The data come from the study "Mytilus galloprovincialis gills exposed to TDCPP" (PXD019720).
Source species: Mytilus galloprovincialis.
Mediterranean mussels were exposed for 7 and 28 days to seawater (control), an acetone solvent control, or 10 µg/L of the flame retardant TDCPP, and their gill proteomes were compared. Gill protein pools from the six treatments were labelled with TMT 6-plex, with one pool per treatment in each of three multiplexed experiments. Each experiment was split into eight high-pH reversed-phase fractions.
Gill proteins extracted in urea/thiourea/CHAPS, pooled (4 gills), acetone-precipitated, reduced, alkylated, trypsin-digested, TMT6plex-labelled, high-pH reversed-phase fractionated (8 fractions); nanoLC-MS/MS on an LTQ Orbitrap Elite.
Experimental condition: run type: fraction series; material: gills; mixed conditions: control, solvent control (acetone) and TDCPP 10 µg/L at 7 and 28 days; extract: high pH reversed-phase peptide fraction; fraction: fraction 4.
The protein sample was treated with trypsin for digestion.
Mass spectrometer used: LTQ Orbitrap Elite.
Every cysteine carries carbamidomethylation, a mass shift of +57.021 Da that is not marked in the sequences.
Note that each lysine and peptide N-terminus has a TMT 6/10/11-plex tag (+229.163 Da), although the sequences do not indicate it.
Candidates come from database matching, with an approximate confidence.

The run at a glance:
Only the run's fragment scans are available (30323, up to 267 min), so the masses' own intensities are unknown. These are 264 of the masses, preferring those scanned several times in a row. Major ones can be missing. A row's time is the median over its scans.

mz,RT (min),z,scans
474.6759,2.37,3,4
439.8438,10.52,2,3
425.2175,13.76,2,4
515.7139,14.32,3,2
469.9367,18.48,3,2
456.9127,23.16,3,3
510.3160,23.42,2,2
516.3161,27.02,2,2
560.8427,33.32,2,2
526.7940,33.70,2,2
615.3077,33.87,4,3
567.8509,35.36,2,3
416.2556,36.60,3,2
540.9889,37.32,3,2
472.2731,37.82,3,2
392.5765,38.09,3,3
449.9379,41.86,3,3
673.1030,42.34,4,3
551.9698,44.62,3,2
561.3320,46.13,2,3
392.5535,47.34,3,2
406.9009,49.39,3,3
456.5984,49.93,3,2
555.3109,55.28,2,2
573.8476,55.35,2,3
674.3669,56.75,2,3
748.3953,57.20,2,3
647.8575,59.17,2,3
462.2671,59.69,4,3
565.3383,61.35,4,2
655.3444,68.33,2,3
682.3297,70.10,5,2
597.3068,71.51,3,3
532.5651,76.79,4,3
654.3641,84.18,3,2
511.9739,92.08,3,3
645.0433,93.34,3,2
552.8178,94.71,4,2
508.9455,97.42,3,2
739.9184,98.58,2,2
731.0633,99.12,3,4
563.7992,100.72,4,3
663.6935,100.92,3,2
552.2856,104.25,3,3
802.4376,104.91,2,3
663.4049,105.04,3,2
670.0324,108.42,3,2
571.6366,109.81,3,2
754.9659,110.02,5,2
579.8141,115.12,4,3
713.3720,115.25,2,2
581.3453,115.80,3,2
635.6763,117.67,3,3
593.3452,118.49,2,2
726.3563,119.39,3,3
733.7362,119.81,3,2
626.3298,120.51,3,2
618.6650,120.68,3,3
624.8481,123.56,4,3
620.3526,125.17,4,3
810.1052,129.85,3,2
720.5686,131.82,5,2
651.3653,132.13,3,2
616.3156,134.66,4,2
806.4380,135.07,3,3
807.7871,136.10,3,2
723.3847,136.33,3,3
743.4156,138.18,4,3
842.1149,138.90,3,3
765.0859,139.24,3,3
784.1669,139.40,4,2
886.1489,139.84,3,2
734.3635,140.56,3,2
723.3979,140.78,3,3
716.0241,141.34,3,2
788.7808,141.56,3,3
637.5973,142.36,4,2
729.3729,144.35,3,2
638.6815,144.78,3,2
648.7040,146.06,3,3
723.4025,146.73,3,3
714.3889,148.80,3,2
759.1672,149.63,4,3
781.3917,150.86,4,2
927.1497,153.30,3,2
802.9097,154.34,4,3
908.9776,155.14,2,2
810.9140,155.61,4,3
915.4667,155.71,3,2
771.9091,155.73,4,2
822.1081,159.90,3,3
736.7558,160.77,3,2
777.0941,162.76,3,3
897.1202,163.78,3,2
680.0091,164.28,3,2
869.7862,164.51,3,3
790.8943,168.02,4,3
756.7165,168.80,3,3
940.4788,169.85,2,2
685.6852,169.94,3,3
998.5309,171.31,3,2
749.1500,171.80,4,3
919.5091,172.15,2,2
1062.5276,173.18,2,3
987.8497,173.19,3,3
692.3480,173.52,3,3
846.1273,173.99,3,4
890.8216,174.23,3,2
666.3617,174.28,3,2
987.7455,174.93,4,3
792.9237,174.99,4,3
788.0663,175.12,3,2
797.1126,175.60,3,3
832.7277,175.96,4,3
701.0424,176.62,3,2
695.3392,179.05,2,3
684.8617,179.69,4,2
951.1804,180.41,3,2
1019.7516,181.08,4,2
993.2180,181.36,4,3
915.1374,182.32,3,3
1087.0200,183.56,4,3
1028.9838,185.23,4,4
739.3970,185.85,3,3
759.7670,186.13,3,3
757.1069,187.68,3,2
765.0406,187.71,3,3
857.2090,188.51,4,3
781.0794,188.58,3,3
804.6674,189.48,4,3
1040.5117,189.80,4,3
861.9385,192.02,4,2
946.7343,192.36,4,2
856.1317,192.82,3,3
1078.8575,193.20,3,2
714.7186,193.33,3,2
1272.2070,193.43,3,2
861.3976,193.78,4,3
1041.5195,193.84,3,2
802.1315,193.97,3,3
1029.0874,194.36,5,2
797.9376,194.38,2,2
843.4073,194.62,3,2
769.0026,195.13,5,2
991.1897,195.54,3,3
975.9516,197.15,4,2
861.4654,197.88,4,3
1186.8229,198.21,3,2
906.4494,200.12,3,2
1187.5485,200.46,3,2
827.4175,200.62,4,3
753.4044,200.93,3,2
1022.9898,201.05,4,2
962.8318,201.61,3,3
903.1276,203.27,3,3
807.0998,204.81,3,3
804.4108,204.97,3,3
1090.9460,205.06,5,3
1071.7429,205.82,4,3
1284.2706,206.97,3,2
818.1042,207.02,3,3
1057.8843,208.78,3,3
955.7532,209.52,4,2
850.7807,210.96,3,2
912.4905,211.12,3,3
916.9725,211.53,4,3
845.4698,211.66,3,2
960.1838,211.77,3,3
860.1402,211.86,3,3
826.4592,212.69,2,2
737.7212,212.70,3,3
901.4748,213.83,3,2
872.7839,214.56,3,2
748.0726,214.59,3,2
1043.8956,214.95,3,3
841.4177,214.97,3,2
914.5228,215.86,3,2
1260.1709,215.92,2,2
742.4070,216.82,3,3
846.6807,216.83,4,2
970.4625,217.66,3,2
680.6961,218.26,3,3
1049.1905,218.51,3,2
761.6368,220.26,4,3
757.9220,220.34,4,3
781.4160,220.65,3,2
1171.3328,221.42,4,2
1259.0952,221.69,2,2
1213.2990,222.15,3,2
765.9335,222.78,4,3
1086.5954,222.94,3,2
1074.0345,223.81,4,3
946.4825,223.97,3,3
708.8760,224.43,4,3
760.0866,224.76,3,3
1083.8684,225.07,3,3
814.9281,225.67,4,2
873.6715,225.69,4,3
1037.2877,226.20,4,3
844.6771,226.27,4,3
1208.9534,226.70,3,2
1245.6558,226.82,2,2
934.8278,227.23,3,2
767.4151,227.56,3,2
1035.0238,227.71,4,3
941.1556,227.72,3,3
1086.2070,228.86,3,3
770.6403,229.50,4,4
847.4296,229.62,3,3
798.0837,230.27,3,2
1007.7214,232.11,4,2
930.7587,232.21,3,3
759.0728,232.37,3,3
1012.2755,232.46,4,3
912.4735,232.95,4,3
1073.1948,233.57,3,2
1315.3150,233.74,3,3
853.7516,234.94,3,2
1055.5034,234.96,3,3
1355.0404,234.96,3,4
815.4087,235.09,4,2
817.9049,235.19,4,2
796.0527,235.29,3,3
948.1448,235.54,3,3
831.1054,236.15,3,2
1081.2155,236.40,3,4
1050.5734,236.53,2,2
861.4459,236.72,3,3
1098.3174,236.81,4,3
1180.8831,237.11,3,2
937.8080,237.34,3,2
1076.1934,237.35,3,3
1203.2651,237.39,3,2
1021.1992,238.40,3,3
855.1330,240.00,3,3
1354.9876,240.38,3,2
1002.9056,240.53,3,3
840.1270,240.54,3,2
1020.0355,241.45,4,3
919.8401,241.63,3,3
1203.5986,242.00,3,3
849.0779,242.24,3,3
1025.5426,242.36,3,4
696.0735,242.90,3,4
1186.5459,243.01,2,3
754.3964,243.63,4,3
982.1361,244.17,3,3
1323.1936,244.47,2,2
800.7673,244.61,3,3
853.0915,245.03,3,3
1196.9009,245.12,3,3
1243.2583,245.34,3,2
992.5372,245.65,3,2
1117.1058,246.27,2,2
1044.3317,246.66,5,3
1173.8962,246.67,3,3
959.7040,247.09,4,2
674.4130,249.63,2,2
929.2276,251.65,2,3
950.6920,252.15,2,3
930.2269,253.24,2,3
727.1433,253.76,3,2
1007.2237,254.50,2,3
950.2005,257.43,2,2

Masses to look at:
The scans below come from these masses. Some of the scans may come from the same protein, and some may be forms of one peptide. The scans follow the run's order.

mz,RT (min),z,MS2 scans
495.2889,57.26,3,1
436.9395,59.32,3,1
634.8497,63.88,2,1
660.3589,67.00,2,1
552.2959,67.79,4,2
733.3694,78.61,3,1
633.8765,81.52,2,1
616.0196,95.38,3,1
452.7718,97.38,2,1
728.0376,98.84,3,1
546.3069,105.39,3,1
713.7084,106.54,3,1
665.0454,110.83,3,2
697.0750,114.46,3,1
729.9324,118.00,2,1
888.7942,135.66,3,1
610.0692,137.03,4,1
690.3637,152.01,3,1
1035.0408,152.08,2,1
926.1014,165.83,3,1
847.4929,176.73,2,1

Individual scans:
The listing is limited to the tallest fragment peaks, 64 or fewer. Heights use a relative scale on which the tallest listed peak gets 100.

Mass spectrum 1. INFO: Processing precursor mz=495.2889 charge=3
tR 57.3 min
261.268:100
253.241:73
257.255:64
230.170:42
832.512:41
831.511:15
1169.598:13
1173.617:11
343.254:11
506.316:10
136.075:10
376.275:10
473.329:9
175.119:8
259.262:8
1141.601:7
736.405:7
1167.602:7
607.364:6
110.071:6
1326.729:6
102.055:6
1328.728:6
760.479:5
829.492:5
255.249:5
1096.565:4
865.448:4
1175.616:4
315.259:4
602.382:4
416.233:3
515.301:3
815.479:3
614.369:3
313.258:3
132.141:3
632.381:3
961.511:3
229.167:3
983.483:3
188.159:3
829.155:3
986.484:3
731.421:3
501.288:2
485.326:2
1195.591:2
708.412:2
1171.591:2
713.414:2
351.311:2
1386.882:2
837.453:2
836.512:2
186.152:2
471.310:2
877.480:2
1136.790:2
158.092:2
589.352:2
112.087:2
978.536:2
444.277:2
Proposed peptides:
- IYTEESKR, fairly high
Peak annotations: 230.170 is intact tag | 343.254 is b1 | 506.316 is b2 | 136.075 is Imm-Y | 175.119 is y1 | 1141.601 is y7 | 736.405 is b4 | 607.364 is b3 | 102.055 is Imm-E | 865.448 is b5 | 315.259 is a1 | 602.382 is y3-17 | 961.511 is y6-17 | 731.421 is y4-17 | 708.412 is a4 | 837.453 is a5 | 158.092 is y1-17 | 589.352 is b3-18 | 112.087 is Imm-R-17 | 978.536 is y6

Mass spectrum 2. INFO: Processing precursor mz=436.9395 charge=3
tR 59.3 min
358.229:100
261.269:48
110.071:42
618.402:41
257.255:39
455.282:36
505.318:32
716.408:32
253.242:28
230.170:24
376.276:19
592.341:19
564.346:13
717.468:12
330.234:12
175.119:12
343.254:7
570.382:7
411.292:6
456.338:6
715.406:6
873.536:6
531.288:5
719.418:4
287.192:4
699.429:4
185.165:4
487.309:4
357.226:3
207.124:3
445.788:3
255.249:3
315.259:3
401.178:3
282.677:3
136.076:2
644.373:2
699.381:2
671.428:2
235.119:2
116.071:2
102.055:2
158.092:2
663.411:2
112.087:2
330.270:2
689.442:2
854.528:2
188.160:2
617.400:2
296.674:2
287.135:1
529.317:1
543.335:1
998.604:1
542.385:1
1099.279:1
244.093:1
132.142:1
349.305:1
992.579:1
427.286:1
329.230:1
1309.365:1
Proposed peptides:
- GAPHVIEK, high
Peak annotations: 358.229 is b2 | 110.071 is Imm-H | 618.402 is y3 | 455.282 is b3 | 505.318 is y2 | 230.170 is intact tag | 376.276 is y1 | 592.341 is b4 | 564.346 is a4 | 717.468 is y4 | 330.234 is a2 | 287.192 is b1 | 487.309 is y2-18 | 207.124 is internal PH-28 | 235.119 is internal PH | 102.055 is Imm-E | 854.528 is y5 | 296.674 is b4^2 | 427.286 is a3

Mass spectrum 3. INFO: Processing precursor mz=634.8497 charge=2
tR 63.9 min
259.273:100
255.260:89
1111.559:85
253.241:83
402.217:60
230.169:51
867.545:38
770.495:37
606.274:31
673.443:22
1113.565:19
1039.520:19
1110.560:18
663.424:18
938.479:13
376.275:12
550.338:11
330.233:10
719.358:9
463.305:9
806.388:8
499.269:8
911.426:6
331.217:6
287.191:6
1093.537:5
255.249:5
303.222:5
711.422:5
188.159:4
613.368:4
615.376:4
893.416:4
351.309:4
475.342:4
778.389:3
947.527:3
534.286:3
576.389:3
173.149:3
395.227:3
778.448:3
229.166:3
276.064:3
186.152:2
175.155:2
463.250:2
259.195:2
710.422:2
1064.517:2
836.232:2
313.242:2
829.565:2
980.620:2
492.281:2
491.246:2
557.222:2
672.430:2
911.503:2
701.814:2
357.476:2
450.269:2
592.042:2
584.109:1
Proposed peptides:
- TCDLSSK, high
Peak annotations: 230.169 is intact tag | 606.274 is b3 | 663.424 is y4 | 938.479 is y6 | 376.275 is y1 | 550.338 is y3 | 719.358 is b4 | 463.305 is y2 | 806.388 is b5 | 331.217 is b1 | 303.222 is a1 | 893.416 is b6 | 778.389 is a5 | 778.448 is y5 | 463.250 is a2 | 491.246 is b2

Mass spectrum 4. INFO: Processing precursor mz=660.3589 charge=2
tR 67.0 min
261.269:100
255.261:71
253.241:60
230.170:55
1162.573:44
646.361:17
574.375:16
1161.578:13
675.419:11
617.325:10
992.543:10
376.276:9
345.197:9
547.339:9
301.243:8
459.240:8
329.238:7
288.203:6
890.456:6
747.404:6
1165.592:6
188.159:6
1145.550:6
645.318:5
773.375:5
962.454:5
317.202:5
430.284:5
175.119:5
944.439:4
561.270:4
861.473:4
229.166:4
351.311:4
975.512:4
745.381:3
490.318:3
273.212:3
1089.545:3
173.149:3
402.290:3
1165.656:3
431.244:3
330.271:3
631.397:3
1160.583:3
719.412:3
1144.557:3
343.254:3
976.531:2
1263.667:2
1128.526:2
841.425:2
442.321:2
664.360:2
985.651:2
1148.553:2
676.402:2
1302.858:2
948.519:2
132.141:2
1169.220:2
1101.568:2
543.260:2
Proposed peptides:
- DNWQGNK, fairly high
Peak annotations: 230.170 is intact tag | 617.325 is a3 | 376.276 is y1 | 345.197 is b1 | 547.339 is y3 | 459.240 is b2 | 645.318 is b3 | 773.375 is b4 | 317.202 is a1 | 944.439 is b6 | 861.473 is y5 | 975.512 is y6 | 745.381 is a4 | 490.318 is y2 | 431.244 is y5^2

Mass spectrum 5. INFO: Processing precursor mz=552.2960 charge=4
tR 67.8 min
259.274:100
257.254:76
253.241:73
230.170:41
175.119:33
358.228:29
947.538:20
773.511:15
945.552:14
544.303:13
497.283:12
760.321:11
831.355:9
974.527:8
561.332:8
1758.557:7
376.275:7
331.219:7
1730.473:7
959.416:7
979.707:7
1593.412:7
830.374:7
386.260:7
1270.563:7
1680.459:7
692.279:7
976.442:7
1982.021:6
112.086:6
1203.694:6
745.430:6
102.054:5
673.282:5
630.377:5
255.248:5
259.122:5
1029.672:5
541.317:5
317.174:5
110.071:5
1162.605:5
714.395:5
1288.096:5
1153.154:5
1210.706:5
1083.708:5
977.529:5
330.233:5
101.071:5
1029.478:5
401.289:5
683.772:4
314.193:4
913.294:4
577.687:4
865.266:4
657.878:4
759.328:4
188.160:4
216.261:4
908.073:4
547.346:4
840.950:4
Proposed peptides:
- QWKETVQASDEDRR, fairly high
Peak annotations: 230.170 is intact tag | 175.119 is y1 | 358.228 is b1 | 544.303 is b2 | 760.321 is y6-17 | 831.355 is y7-17 | 331.219 is y2 | 959.416 is y8-17 | 830.374 is y7-18 | 976.442 is y8 | 112.086 is Imm-R-17 | 102.054 is Imm-E | 673.282 is y5-17 | 330.233 is a1 | 101.071 is Imm-Q | 314.193 is y2-17

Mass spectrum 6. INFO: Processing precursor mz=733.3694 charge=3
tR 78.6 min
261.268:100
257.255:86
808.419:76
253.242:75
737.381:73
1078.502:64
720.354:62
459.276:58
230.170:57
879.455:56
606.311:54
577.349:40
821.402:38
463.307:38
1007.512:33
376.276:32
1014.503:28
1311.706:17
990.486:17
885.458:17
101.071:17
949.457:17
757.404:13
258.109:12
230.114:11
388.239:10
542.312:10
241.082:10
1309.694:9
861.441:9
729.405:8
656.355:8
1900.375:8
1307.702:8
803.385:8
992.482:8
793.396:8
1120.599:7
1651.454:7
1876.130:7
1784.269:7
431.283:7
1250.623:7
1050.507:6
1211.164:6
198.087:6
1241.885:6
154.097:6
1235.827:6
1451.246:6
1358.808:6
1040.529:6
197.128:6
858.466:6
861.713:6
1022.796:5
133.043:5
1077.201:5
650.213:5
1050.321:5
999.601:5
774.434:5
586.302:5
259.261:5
Proposed peptides:
- ASAM[+15.9949]NTQELQAACNSK, high
Peak annotations: 808.419 is y5 | 737.381 is y4 | 1078.502 is b8 | 720.354 is b5 | 459.276 is b3 | 230.170 is intact tag | 879.455 is y6 | 606.311 is b4 | 577.349 is y3 | 821.402 is b6 | 463.307 is y2 | 1007.512 is y7 | 376.276 is y1 | 1014.503 is b8-64 | 990.486 is y7-17 | 885.458 is b7-64 | 101.071 is Imm-Q | 949.457 is b7 | 757.404 is b6-64 | 258.109 is internal QE | 230.114 is internal TQ | 388.239 is b2 | 542.312 is b4-64 | 861.441 is y6-18 | 656.355 is b5-64 | 803.385 is b6-18 | 1120.599 is y8 | 431.283 is a3 | 1050.507 is a8 | 133.043 is Imm-C(cam)

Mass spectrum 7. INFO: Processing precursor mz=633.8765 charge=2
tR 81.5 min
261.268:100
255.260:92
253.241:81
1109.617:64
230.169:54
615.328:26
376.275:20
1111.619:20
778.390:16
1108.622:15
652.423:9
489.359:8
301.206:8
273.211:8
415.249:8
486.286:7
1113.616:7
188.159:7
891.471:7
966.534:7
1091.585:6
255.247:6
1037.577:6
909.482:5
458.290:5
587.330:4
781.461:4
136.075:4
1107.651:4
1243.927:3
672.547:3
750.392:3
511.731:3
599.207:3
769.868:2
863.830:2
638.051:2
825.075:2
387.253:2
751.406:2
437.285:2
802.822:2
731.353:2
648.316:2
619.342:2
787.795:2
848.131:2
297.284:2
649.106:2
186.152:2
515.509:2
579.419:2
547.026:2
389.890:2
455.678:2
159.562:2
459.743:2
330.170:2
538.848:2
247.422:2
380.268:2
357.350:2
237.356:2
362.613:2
Proposed peptides:
- ANAEYLK, high
Peak annotations: 230.169 is intact tag | 615.328 is b4 | 376.275 is y1 | 778.390 is b5 | 652.423 is y3 | 489.359 is y2 | 301.206 is b1 | 273.211 is a1 | 415.249 is b2 | 486.286 is b3 | 891.471 is b6 | 966.534 is y6 | 458.290 is a3 | 587.330 is a4 | 781.461 is y4 | 136.075 is Imm-Y | 750.392 is a5 | 387.253 is a2

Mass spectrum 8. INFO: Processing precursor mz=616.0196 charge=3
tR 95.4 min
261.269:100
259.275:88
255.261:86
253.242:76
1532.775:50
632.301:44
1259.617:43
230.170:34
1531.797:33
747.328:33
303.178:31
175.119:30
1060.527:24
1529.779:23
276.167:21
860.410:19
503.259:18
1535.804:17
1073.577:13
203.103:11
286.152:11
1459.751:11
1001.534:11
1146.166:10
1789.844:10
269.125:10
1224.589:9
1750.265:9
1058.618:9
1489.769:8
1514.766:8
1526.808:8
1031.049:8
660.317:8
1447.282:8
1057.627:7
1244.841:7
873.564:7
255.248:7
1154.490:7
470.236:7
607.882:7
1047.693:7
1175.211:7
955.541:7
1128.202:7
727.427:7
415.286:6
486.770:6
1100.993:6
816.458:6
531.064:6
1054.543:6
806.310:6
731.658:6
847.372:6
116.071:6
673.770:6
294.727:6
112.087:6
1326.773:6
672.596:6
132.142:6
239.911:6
Proposed peptides:
- KAQSLIDEAEQR, high
Peak annotations: 632.301 is y5 | 1259.617 is y11 | 230.170 is intact tag | 747.328 is y6 | 303.178 is y2 | 175.119 is y1 | 1060.527 is y9 | 860.410 is y7 | 503.259 is y4 | 286.152 is y2-17 | 873.564 is b4 | 607.882 is b7^2 | 112.087 is Imm-R-17 | 1326.773 is b8-17

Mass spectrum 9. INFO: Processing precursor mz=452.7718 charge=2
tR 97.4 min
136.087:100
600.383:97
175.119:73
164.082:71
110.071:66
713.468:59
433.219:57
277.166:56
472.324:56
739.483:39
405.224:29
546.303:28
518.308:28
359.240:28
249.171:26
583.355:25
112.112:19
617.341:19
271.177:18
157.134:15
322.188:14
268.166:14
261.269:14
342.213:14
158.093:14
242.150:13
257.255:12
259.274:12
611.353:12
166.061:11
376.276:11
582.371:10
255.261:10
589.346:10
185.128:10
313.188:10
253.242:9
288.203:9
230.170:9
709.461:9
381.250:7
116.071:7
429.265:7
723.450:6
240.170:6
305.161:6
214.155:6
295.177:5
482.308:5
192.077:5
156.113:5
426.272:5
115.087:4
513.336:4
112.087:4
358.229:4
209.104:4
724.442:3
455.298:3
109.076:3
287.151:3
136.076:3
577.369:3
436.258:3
Proposed peptides: no reliable match

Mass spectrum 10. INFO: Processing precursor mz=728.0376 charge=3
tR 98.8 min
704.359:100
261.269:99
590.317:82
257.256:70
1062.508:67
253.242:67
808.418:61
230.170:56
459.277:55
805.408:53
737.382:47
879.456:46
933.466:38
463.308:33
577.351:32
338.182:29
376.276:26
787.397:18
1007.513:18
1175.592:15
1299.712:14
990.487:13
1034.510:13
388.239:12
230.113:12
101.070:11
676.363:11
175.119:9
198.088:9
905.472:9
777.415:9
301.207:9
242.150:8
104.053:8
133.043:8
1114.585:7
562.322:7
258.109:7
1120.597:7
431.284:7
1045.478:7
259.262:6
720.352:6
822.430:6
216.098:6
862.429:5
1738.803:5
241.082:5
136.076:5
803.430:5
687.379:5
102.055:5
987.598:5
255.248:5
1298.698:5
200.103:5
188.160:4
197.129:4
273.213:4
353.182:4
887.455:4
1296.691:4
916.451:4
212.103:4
Against scan 6, this peptide measures about 16.00 Da lighter. Recurring here: scan 6's y1, y2, y3, y4, y5, y6, y7 and y8. Moved by the same mass: scan 6's b4 to 590.317, b5 to 704.359, b6 to 805.408, b7 to 933.466, b8 to 1062.508.
Proposed peptides:
- ASAMNTQELQAACNSK, high
Peak annotations: 704.359 is b5 | 590.317 is b4 | 1062.508 is b8 | 808.418 is y5 | 230.170 is intact tag | 459.277 is b3 | 805.408 is b6 | 737.382 is y4 | 879.456 is y6 | 933.466 is b7 | 463.308 is y2 | 577.351 is y3 | 376.276 is y1 | 787.397 is b6-18 | 1007.513 is y7 | 1175.592 is b9 | 990.487 is y7-17 | 1034.510 is a8 | 388.239 is b2 | 230.113 is internal TQ | 101.070 is Imm-Q | 676.363 is a5 | 198.088 is internal NT-18 | 905.472 is a7 | 777.415 is a6 | 301.207 is b1 | 242.150 is internal LQ | 104.053 is Imm-M | 133.043 is Imm-C(cam) | 562.322 is a4 | 258.109 is internal QE | 1120.597 is y8 | 431.284 is a3 | 1045.478 is b8-17 | 720.352 is y4-17 | 216.098 is internal NT | 102.055 is Imm-E | 200.103 is internal QA | 273.213 is a1 | 212.103 is internal TQ-18

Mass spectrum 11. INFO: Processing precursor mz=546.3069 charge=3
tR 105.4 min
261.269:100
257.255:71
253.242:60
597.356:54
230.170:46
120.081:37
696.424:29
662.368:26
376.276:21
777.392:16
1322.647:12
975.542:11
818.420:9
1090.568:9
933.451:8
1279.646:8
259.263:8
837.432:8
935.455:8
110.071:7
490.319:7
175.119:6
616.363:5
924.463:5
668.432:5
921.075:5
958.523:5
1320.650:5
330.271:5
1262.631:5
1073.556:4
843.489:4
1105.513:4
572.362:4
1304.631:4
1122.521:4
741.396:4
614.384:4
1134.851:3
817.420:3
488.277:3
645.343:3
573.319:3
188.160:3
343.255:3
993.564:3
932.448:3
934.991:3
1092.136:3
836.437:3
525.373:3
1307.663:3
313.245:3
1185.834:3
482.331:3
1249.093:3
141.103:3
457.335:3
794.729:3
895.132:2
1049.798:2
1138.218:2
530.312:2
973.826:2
Proposed peptides:
- LRDVFDN[+0.9840]GNK, high
Peak annotations: 597.356 is b3-17 | 230.170 is intact tag | 120.081 is Imm-F | 696.424 is b4-17 | 662.368 is y4 | 376.276 is y1 | 777.392 is y5 | 975.542 is b6 | 1090.568 is b7 | 490.319 is y2 | 924.463 is y6 | 958.523 is b6-17 | 1073.556 is b7-17 | 843.489 is b5-17 | 614.384 is b3 | 488.277 is b6^2 | 645.343 is y4-17 | 343.255 is b1 | 482.331 is b2-17 | 530.312 is y3-17

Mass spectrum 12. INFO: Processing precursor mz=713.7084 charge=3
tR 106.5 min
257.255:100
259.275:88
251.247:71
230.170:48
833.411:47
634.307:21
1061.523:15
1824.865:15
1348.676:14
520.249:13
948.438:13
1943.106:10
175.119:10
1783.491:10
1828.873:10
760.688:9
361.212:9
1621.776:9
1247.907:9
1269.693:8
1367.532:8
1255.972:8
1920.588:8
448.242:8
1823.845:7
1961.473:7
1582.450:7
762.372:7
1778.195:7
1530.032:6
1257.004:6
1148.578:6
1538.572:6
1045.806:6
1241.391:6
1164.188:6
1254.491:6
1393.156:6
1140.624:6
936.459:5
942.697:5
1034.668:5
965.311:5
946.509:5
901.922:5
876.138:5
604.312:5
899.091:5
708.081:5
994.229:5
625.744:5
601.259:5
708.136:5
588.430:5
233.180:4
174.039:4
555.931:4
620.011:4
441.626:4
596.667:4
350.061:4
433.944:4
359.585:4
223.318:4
Proposed peptides:
- MSADSKIDALEGSNSR, high
Peak annotations: 230.170 is intact tag | 833.411 is y8 | 634.307 is b4 | 1061.523 is y10 | 520.249 is y5 | 948.438 is y9 | 175.119 is y1 | 361.212 is b1 | 448.242 is b2 | 762.372 is y7

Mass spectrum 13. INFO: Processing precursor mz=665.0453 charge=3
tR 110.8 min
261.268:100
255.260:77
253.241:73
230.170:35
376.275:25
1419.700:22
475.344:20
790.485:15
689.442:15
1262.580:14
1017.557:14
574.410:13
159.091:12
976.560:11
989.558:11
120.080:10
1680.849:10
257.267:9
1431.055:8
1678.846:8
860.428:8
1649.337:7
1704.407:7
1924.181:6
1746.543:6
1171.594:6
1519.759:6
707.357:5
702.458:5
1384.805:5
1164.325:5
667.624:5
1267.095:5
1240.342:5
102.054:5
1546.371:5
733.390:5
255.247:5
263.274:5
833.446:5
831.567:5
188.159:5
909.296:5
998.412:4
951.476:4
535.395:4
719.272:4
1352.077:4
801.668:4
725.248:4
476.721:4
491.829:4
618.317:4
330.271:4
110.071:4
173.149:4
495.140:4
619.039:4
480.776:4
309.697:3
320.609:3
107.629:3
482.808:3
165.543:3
Proposed peptides:
- KDEGEWTDVVK, high
Peak annotations: 230.170 is intact tag | 376.275 is y1 | 1419.700 is b8 | 475.344 is y2 | 790.485 is y5 | 689.442 is y4 | 1017.557 is b5 | 574.410 is y3 | 159.091 is Imm-W | 976.560 is y6 | 989.558 is a5 | 702.458 is b2 | 102.054 is Imm-E

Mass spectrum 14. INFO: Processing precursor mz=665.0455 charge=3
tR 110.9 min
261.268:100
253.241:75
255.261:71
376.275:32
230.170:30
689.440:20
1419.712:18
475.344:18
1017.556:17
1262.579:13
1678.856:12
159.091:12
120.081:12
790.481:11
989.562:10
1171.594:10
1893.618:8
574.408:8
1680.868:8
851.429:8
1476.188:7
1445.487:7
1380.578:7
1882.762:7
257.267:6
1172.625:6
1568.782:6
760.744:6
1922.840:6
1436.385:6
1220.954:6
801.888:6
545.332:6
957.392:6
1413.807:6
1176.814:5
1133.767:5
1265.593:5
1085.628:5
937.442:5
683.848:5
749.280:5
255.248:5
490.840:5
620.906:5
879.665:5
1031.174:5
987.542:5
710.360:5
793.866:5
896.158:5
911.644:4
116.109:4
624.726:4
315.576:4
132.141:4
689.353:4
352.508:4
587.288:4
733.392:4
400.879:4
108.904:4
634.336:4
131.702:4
Same precursor as scan 13 and at about the same time. Shared peaks include scan 13's b5, b8, y1, y2, y3, y4 and y5.
Proposed peptides:
- KDEGEWTDVVK, high
Peak annotations: 376.275 is y1 | 230.170 is intact tag | 689.440 is y4 | 1419.712 is b8 | 475.344 is y2 | 1017.556 is b5 | 159.091 is Imm-W | 790.481 is y5 | 989.562 is a5 | 574.408 is y3 | 710.360 is b8^2

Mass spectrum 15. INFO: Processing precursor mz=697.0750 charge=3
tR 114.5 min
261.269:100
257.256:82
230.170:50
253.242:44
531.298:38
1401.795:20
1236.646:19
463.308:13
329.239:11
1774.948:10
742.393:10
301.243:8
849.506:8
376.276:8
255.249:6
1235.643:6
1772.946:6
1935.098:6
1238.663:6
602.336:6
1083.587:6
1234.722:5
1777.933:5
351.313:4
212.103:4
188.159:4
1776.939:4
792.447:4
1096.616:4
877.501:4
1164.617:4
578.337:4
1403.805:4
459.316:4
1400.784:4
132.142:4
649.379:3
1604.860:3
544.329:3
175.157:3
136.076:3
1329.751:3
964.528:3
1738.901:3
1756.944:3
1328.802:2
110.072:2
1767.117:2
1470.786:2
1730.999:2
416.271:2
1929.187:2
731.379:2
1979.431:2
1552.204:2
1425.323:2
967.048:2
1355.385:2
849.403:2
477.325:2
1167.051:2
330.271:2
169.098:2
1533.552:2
Proposed peptides:
- VSDPNILDKADSK, high
Peak annotations: 230.170 is intact tag | 531.298 is b3 | 463.308 is y2 | 329.239 is b1 | 742.393 is b5 | 301.243 is a1 | 376.276 is y1 | 1083.587 is b8 | 578.337 is y3 | 416.271 is b2

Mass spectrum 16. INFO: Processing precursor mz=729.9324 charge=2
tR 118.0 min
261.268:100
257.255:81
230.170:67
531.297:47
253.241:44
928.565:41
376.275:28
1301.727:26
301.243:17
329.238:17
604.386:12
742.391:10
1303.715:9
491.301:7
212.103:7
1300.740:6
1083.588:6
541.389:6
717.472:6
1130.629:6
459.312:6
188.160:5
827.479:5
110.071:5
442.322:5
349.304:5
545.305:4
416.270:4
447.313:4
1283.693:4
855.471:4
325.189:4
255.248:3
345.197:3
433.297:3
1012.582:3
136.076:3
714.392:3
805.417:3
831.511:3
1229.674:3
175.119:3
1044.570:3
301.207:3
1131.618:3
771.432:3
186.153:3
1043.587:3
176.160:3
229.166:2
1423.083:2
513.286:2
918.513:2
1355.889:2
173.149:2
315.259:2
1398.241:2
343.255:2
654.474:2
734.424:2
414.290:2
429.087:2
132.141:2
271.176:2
Against scan 15, this peptide measures about 630.35 Da lighter. Recurring here: that scan's b1, b2, b3, b5, b8 and y1.
Proposed peptides:
- VSDPNILDK, high
Peak annotations: 230.170 is intact tag | 531.297 is b3 | 928.565 is y6 | 376.275 is y1 | 301.243 is a1 | 329.238 is b1 | 604.386 is y3 | 742.391 is b5 | 491.301 is y2 | 1083.588 is b8 | 717.472 is y4 | 1130.629 is y8 | 827.479 is a6 | 416.270 is b2 | 855.471 is b6 | 325.189 is internal PNI | 714.392 is a5 | 831.511 is y5 | 1043.587 is y7 | 513.286 is b3-18

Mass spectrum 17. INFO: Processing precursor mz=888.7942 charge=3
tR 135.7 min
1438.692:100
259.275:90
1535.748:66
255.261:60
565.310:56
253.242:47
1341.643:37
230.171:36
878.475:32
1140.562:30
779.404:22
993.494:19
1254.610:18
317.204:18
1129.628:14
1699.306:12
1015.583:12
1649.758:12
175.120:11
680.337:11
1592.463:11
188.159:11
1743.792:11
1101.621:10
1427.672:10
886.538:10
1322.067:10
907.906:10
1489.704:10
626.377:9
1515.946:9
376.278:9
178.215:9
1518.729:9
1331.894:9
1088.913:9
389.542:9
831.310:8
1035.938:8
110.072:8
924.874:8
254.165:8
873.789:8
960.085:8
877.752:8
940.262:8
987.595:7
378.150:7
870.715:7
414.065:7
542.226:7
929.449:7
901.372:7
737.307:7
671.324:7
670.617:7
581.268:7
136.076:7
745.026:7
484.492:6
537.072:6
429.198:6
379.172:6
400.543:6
Proposed peptides:
- SPKDENPPSNFDVVDLYNR, high
Peak annotations: 1438.692 is y12 | 1535.748 is y13 | 565.310 is y4 | 1341.643 is y11 | 230.171 is intact tag | 878.475 is y7 | 1140.562 is y9 | 779.404 is y6 | 993.494 is y8 | 1254.610 is y10 | 317.204 is b1 | 1129.628 is b6 | 1015.583 is b5 | 175.120 is y1 | 680.337 is y5 | 886.538 is b4 | 1518.729 is y13-17 | 671.324 is y11^2 | 136.076 is Imm-Y | 429.198 is internal DVVD

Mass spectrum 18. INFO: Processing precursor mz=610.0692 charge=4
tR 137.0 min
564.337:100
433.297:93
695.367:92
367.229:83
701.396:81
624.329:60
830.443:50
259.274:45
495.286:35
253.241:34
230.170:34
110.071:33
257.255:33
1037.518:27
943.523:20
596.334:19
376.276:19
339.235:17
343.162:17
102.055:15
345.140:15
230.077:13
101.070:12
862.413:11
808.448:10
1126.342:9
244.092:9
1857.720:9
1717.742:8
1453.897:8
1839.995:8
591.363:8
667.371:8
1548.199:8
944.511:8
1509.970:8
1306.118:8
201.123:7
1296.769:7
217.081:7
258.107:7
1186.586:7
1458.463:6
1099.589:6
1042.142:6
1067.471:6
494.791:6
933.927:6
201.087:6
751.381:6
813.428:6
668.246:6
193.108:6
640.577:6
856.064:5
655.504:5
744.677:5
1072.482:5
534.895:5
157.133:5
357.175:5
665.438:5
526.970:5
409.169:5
Proposed peptides:
- HQEALNDLTDQLEHMGK, high
Peak annotations: 564.337 is y3 | 433.297 is y2 | 695.367 is b4 | 367.229 is b1 | 701.396 is y4 | 624.329 is b3 | 830.443 is y5 | 495.286 is b2 | 230.170 is intact tag | 110.071 is Imm-H | 1037.518 is b7 | 943.523 is y6 | 596.334 is a3 | 376.276 is y1 | 339.235 is a1 | 343.162 is internal LND | 102.055 is Imm-E | 345.140 is internal TDQ | 230.077 is internal ND | 101.070 is Imm-Q | 808.448 is b5 | 244.092 is internal DQ | 667.371 is a4 | 217.081 is internal TD | 258.107 is internal QE | 201.087 is internal EA | 357.175 is internal DQL

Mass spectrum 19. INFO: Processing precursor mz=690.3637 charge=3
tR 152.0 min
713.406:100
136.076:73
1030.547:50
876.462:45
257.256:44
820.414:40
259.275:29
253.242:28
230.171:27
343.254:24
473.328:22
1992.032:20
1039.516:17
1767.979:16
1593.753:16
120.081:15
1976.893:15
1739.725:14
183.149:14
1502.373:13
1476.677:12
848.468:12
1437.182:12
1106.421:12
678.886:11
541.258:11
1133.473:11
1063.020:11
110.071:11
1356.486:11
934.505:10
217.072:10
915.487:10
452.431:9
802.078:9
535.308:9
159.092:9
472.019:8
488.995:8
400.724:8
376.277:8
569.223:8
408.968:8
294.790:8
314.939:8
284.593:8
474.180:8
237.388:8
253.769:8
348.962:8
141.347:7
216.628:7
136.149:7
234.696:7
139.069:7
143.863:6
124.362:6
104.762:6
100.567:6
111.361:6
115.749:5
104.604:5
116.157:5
Proposed peptides:
- LPTGDYYPINTEITSR, fairly high
Peak annotations: 713.406 is b5 | 136.076 is Imm-Y | 1030.547 is y9 | 876.462 is b6 | 820.414 is y7 | 230.171 is intact tag | 343.254 is b1 | 1039.516 is b7 | 848.468 is a6 | 915.487 is y8-18

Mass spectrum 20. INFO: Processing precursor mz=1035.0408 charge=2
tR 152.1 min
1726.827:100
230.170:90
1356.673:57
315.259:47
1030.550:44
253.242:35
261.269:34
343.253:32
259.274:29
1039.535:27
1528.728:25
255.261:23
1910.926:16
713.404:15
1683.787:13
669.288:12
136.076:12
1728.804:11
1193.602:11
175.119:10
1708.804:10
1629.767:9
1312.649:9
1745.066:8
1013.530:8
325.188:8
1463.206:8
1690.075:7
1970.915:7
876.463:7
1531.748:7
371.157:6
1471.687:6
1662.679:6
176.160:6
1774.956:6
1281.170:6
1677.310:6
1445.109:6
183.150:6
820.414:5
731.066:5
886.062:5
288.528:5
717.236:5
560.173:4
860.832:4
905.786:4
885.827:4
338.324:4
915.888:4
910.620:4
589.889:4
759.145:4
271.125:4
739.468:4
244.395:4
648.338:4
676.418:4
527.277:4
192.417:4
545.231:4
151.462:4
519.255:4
The same neutral mass as scan 19, in a different charge state and at about the same time. The peaks in common include scan 19's b1, b5, b6, b7, y7 and y9.
Proposed peptides:
- LPTGDYYPINTEITSR, high
Peak annotations: 1726.827 is y15 | 230.170 is intact tag | 1356.673 is y11 | 315.259 is a1 | 1030.550 is y9 | 343.253 is b1 | 1039.535 is b7 | 1528.728 is y13 | 713.404 is b5 | 136.076 is Imm-Y | 1193.602 is y10 | 175.119 is y1 | 1708.804 is y15-18 | 1629.767 is y14 | 1013.530 is y9-17 | 325.188 is internal PIN | 876.463 is b6 | 371.157 is internal PTGD | 1471.687 is y12 | 820.414 is y7

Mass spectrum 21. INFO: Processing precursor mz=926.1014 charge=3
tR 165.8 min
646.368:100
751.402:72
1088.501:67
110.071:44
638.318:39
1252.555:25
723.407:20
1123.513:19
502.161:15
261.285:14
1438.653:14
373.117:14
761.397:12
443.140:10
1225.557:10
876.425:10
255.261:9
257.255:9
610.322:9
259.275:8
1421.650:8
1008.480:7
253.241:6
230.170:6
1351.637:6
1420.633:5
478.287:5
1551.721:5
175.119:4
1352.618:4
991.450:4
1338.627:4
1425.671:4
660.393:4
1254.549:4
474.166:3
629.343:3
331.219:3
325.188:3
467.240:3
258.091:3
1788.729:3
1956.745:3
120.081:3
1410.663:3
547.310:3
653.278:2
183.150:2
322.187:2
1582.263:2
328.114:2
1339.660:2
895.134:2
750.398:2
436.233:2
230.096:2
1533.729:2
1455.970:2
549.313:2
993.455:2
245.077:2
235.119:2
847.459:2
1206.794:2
Proposed peptides:
- TFCLPCDEVSIHPDDDPINFR, high
Peak annotations: 646.368 is y5 | 751.402 is b4 | 1088.501 is y9 | 110.071 is Imm-H | 638.318 is b3 | 1252.555 is b8 | 723.407 is a4 | 1123.513 is b7 | 502.161 is internal PCDE | 1438.653 is b10 | 373.117 is internal PCD | 761.397 is y6 | 443.140 is internal PDDD | 1225.557 is y10 | 876.425 is y7 | 610.322 is a3 | 1008.480 is b6 | 230.170 is intact tag | 1351.637 is b9 | 1420.633 is b10-18 | 478.287 is b2 | 1551.721 is b11 | 175.119 is y1 | 991.450 is y8 | 1338.627 is y11 | 1425.671 is y12 | 629.343 is y5-17 | 331.219 is b1 | 325.188 is internal PIN | 258.091 is internal PC | 120.081 is Imm-F | 1410.663 is a10 | 653.278 is internal PDDDPI | 322.187 is y2 | 328.114 is internal PDD | 436.233 is y3 | 230.096 is internal PC-28 | 1533.729 is b11-18 | 549.313 is y4 | 245.077 is internal DE | 235.119 is internal HP

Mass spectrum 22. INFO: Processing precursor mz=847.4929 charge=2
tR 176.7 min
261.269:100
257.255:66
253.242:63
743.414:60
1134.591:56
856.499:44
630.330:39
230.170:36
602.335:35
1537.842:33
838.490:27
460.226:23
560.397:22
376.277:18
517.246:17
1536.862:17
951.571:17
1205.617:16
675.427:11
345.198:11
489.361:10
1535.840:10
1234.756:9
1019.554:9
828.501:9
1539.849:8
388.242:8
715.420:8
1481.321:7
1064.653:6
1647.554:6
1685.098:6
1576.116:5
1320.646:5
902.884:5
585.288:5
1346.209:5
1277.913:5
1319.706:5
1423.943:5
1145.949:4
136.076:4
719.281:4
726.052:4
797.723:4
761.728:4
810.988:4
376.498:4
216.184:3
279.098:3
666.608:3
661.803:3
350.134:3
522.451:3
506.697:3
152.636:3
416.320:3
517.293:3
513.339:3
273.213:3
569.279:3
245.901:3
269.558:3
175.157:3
Proposed peptides:
- DDGLLLYDAIK, high
Peak annotations: 743.414 is b5 | 1134.591 is b8 | 856.499 is b6 | 630.330 is b4 | 230.170 is intact tag | 602.335 is a4 | 838.490 is y5 | 460.226 is b2 | 560.397 is y3 | 376.277 is y1 | 517.246 is b3 | 951.571 is y6 | 1205.617 is b9 | 675.427 is y4 | 345.198 is b1 | 489.361 is y2 | 1234.756 is y9 | 1019.554 is b7 | 828.501 is a6 | 715.420 is a5 | 1064.653 is y7 | 136.076 is Imm-Y | 279.098 is internal YD | 350.134 is internal YDA

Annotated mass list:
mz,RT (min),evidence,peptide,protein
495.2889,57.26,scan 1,IYTEESKR,Arachidonate 5-lipoxygenase (A0A8B6DH95)
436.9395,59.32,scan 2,GAPHVIEK,Eukaryotic translation initiation factor 3 subunit C (A0A8B6D4L3)
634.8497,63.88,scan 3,TCDLSSK,"GDP-mannose 4,6 dehydratase (A0A8B6F978)"
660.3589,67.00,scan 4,DNWQGNK,Eukaryotic translation initiation factor 3 subunit C (A0A8B6D4L3)
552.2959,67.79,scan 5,QWKETVQASDEDRR,Paramyosin (O96064)
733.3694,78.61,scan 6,ASAM[+15.9949]NTQELQAACNSK,Tumor necrosis factor ligand superfamily member 10 (A0A8B6DWZ2)
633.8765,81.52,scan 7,ANAEYLK,Paramyosin (O96064)
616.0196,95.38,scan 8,KAQSLIDEAEQR,Paramyosin (O96064)
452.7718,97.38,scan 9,unlabelled,-
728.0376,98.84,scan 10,ASAMNTQELQAACNSK,Tumor necrosis factor ligand superfamily member 10 (A0A8B6DWZ2)
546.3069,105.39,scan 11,LRDVFDN[+0.9840]GNK,Ribosomal protein S6 kinase (A0A8B6C8G8)
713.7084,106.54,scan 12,MSADSKIDALEGSNSR,Paramyosin (O96064)
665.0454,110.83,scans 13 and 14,KDEGEWTDVVK,Eukaryotic translation initiation factor 3 subunit C (A0A8B6D4L3)
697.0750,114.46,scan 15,VSDPNILDKADSK,Tumor necrosis factor ligand superfamily member 10 (A0A8B6DWZ2)
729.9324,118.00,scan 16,VSDPNILDK,Tumor necrosis factor ligand superfamily member 10 (A0A8B6DWZ2)
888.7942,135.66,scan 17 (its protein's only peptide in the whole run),SPKDENPPSNFDVVDLYNR,glutamate--tRNA ligase (A0A8B6H805) (rests on one peptide)
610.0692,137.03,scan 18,HQEALNDLTDQLEHMGK,Paramyosin (O96064)
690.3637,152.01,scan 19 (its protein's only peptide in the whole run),LPTGDYYPINTEITSR,Uncharacterized protein (A0A8B6EXX5) (rests on one peptide)
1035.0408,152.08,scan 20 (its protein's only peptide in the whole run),LPTGDYYPINTEITSR,Uncharacterized protein (A0A8B6EXX5) (rests on one peptide)
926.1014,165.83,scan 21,TFCLPCDEVSIHPDDDPINFR,Tumor necrosis factor ligand superfamily member 10 (A0A8B6DWZ2)
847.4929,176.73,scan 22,DDGLLLYDAIK,Arachidonate 5-lipoxygenase (A0A8B6DH95)

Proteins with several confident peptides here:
- Scans 1 and 22: 2 peptides of Arachidonate 5-lipoxygenase (MGAL_10B085277, A0A8B6DH95). These scans cover residues 5-12 and 287-297 of its 489 residues.
- Scans 2, 4, 13 and 14: 3 peptides of Eukaryotic translation initiation factor 3 subunit C (MGAL_10B020145, A0A8B6D4L3). These scans cover residues 271-289 and 855-861 of its 907 residues.
- Scans 5, 7, 8, 12 and 18: 5 peptides of Paramyosin (O96064). These scans cover residues 121-137, 168-183, 561-567, 772-785 and 824-835 of its 864 residues.
- Scans 6, 10, 15, 16 and 21: 4 peptides of Tumor necrosis factor ligand superfamily member 10 (MGAL_10B073140, A0A8B6DWZ2). These scans cover residues 77-97, 134-149 and 282-294 of its 302 residues.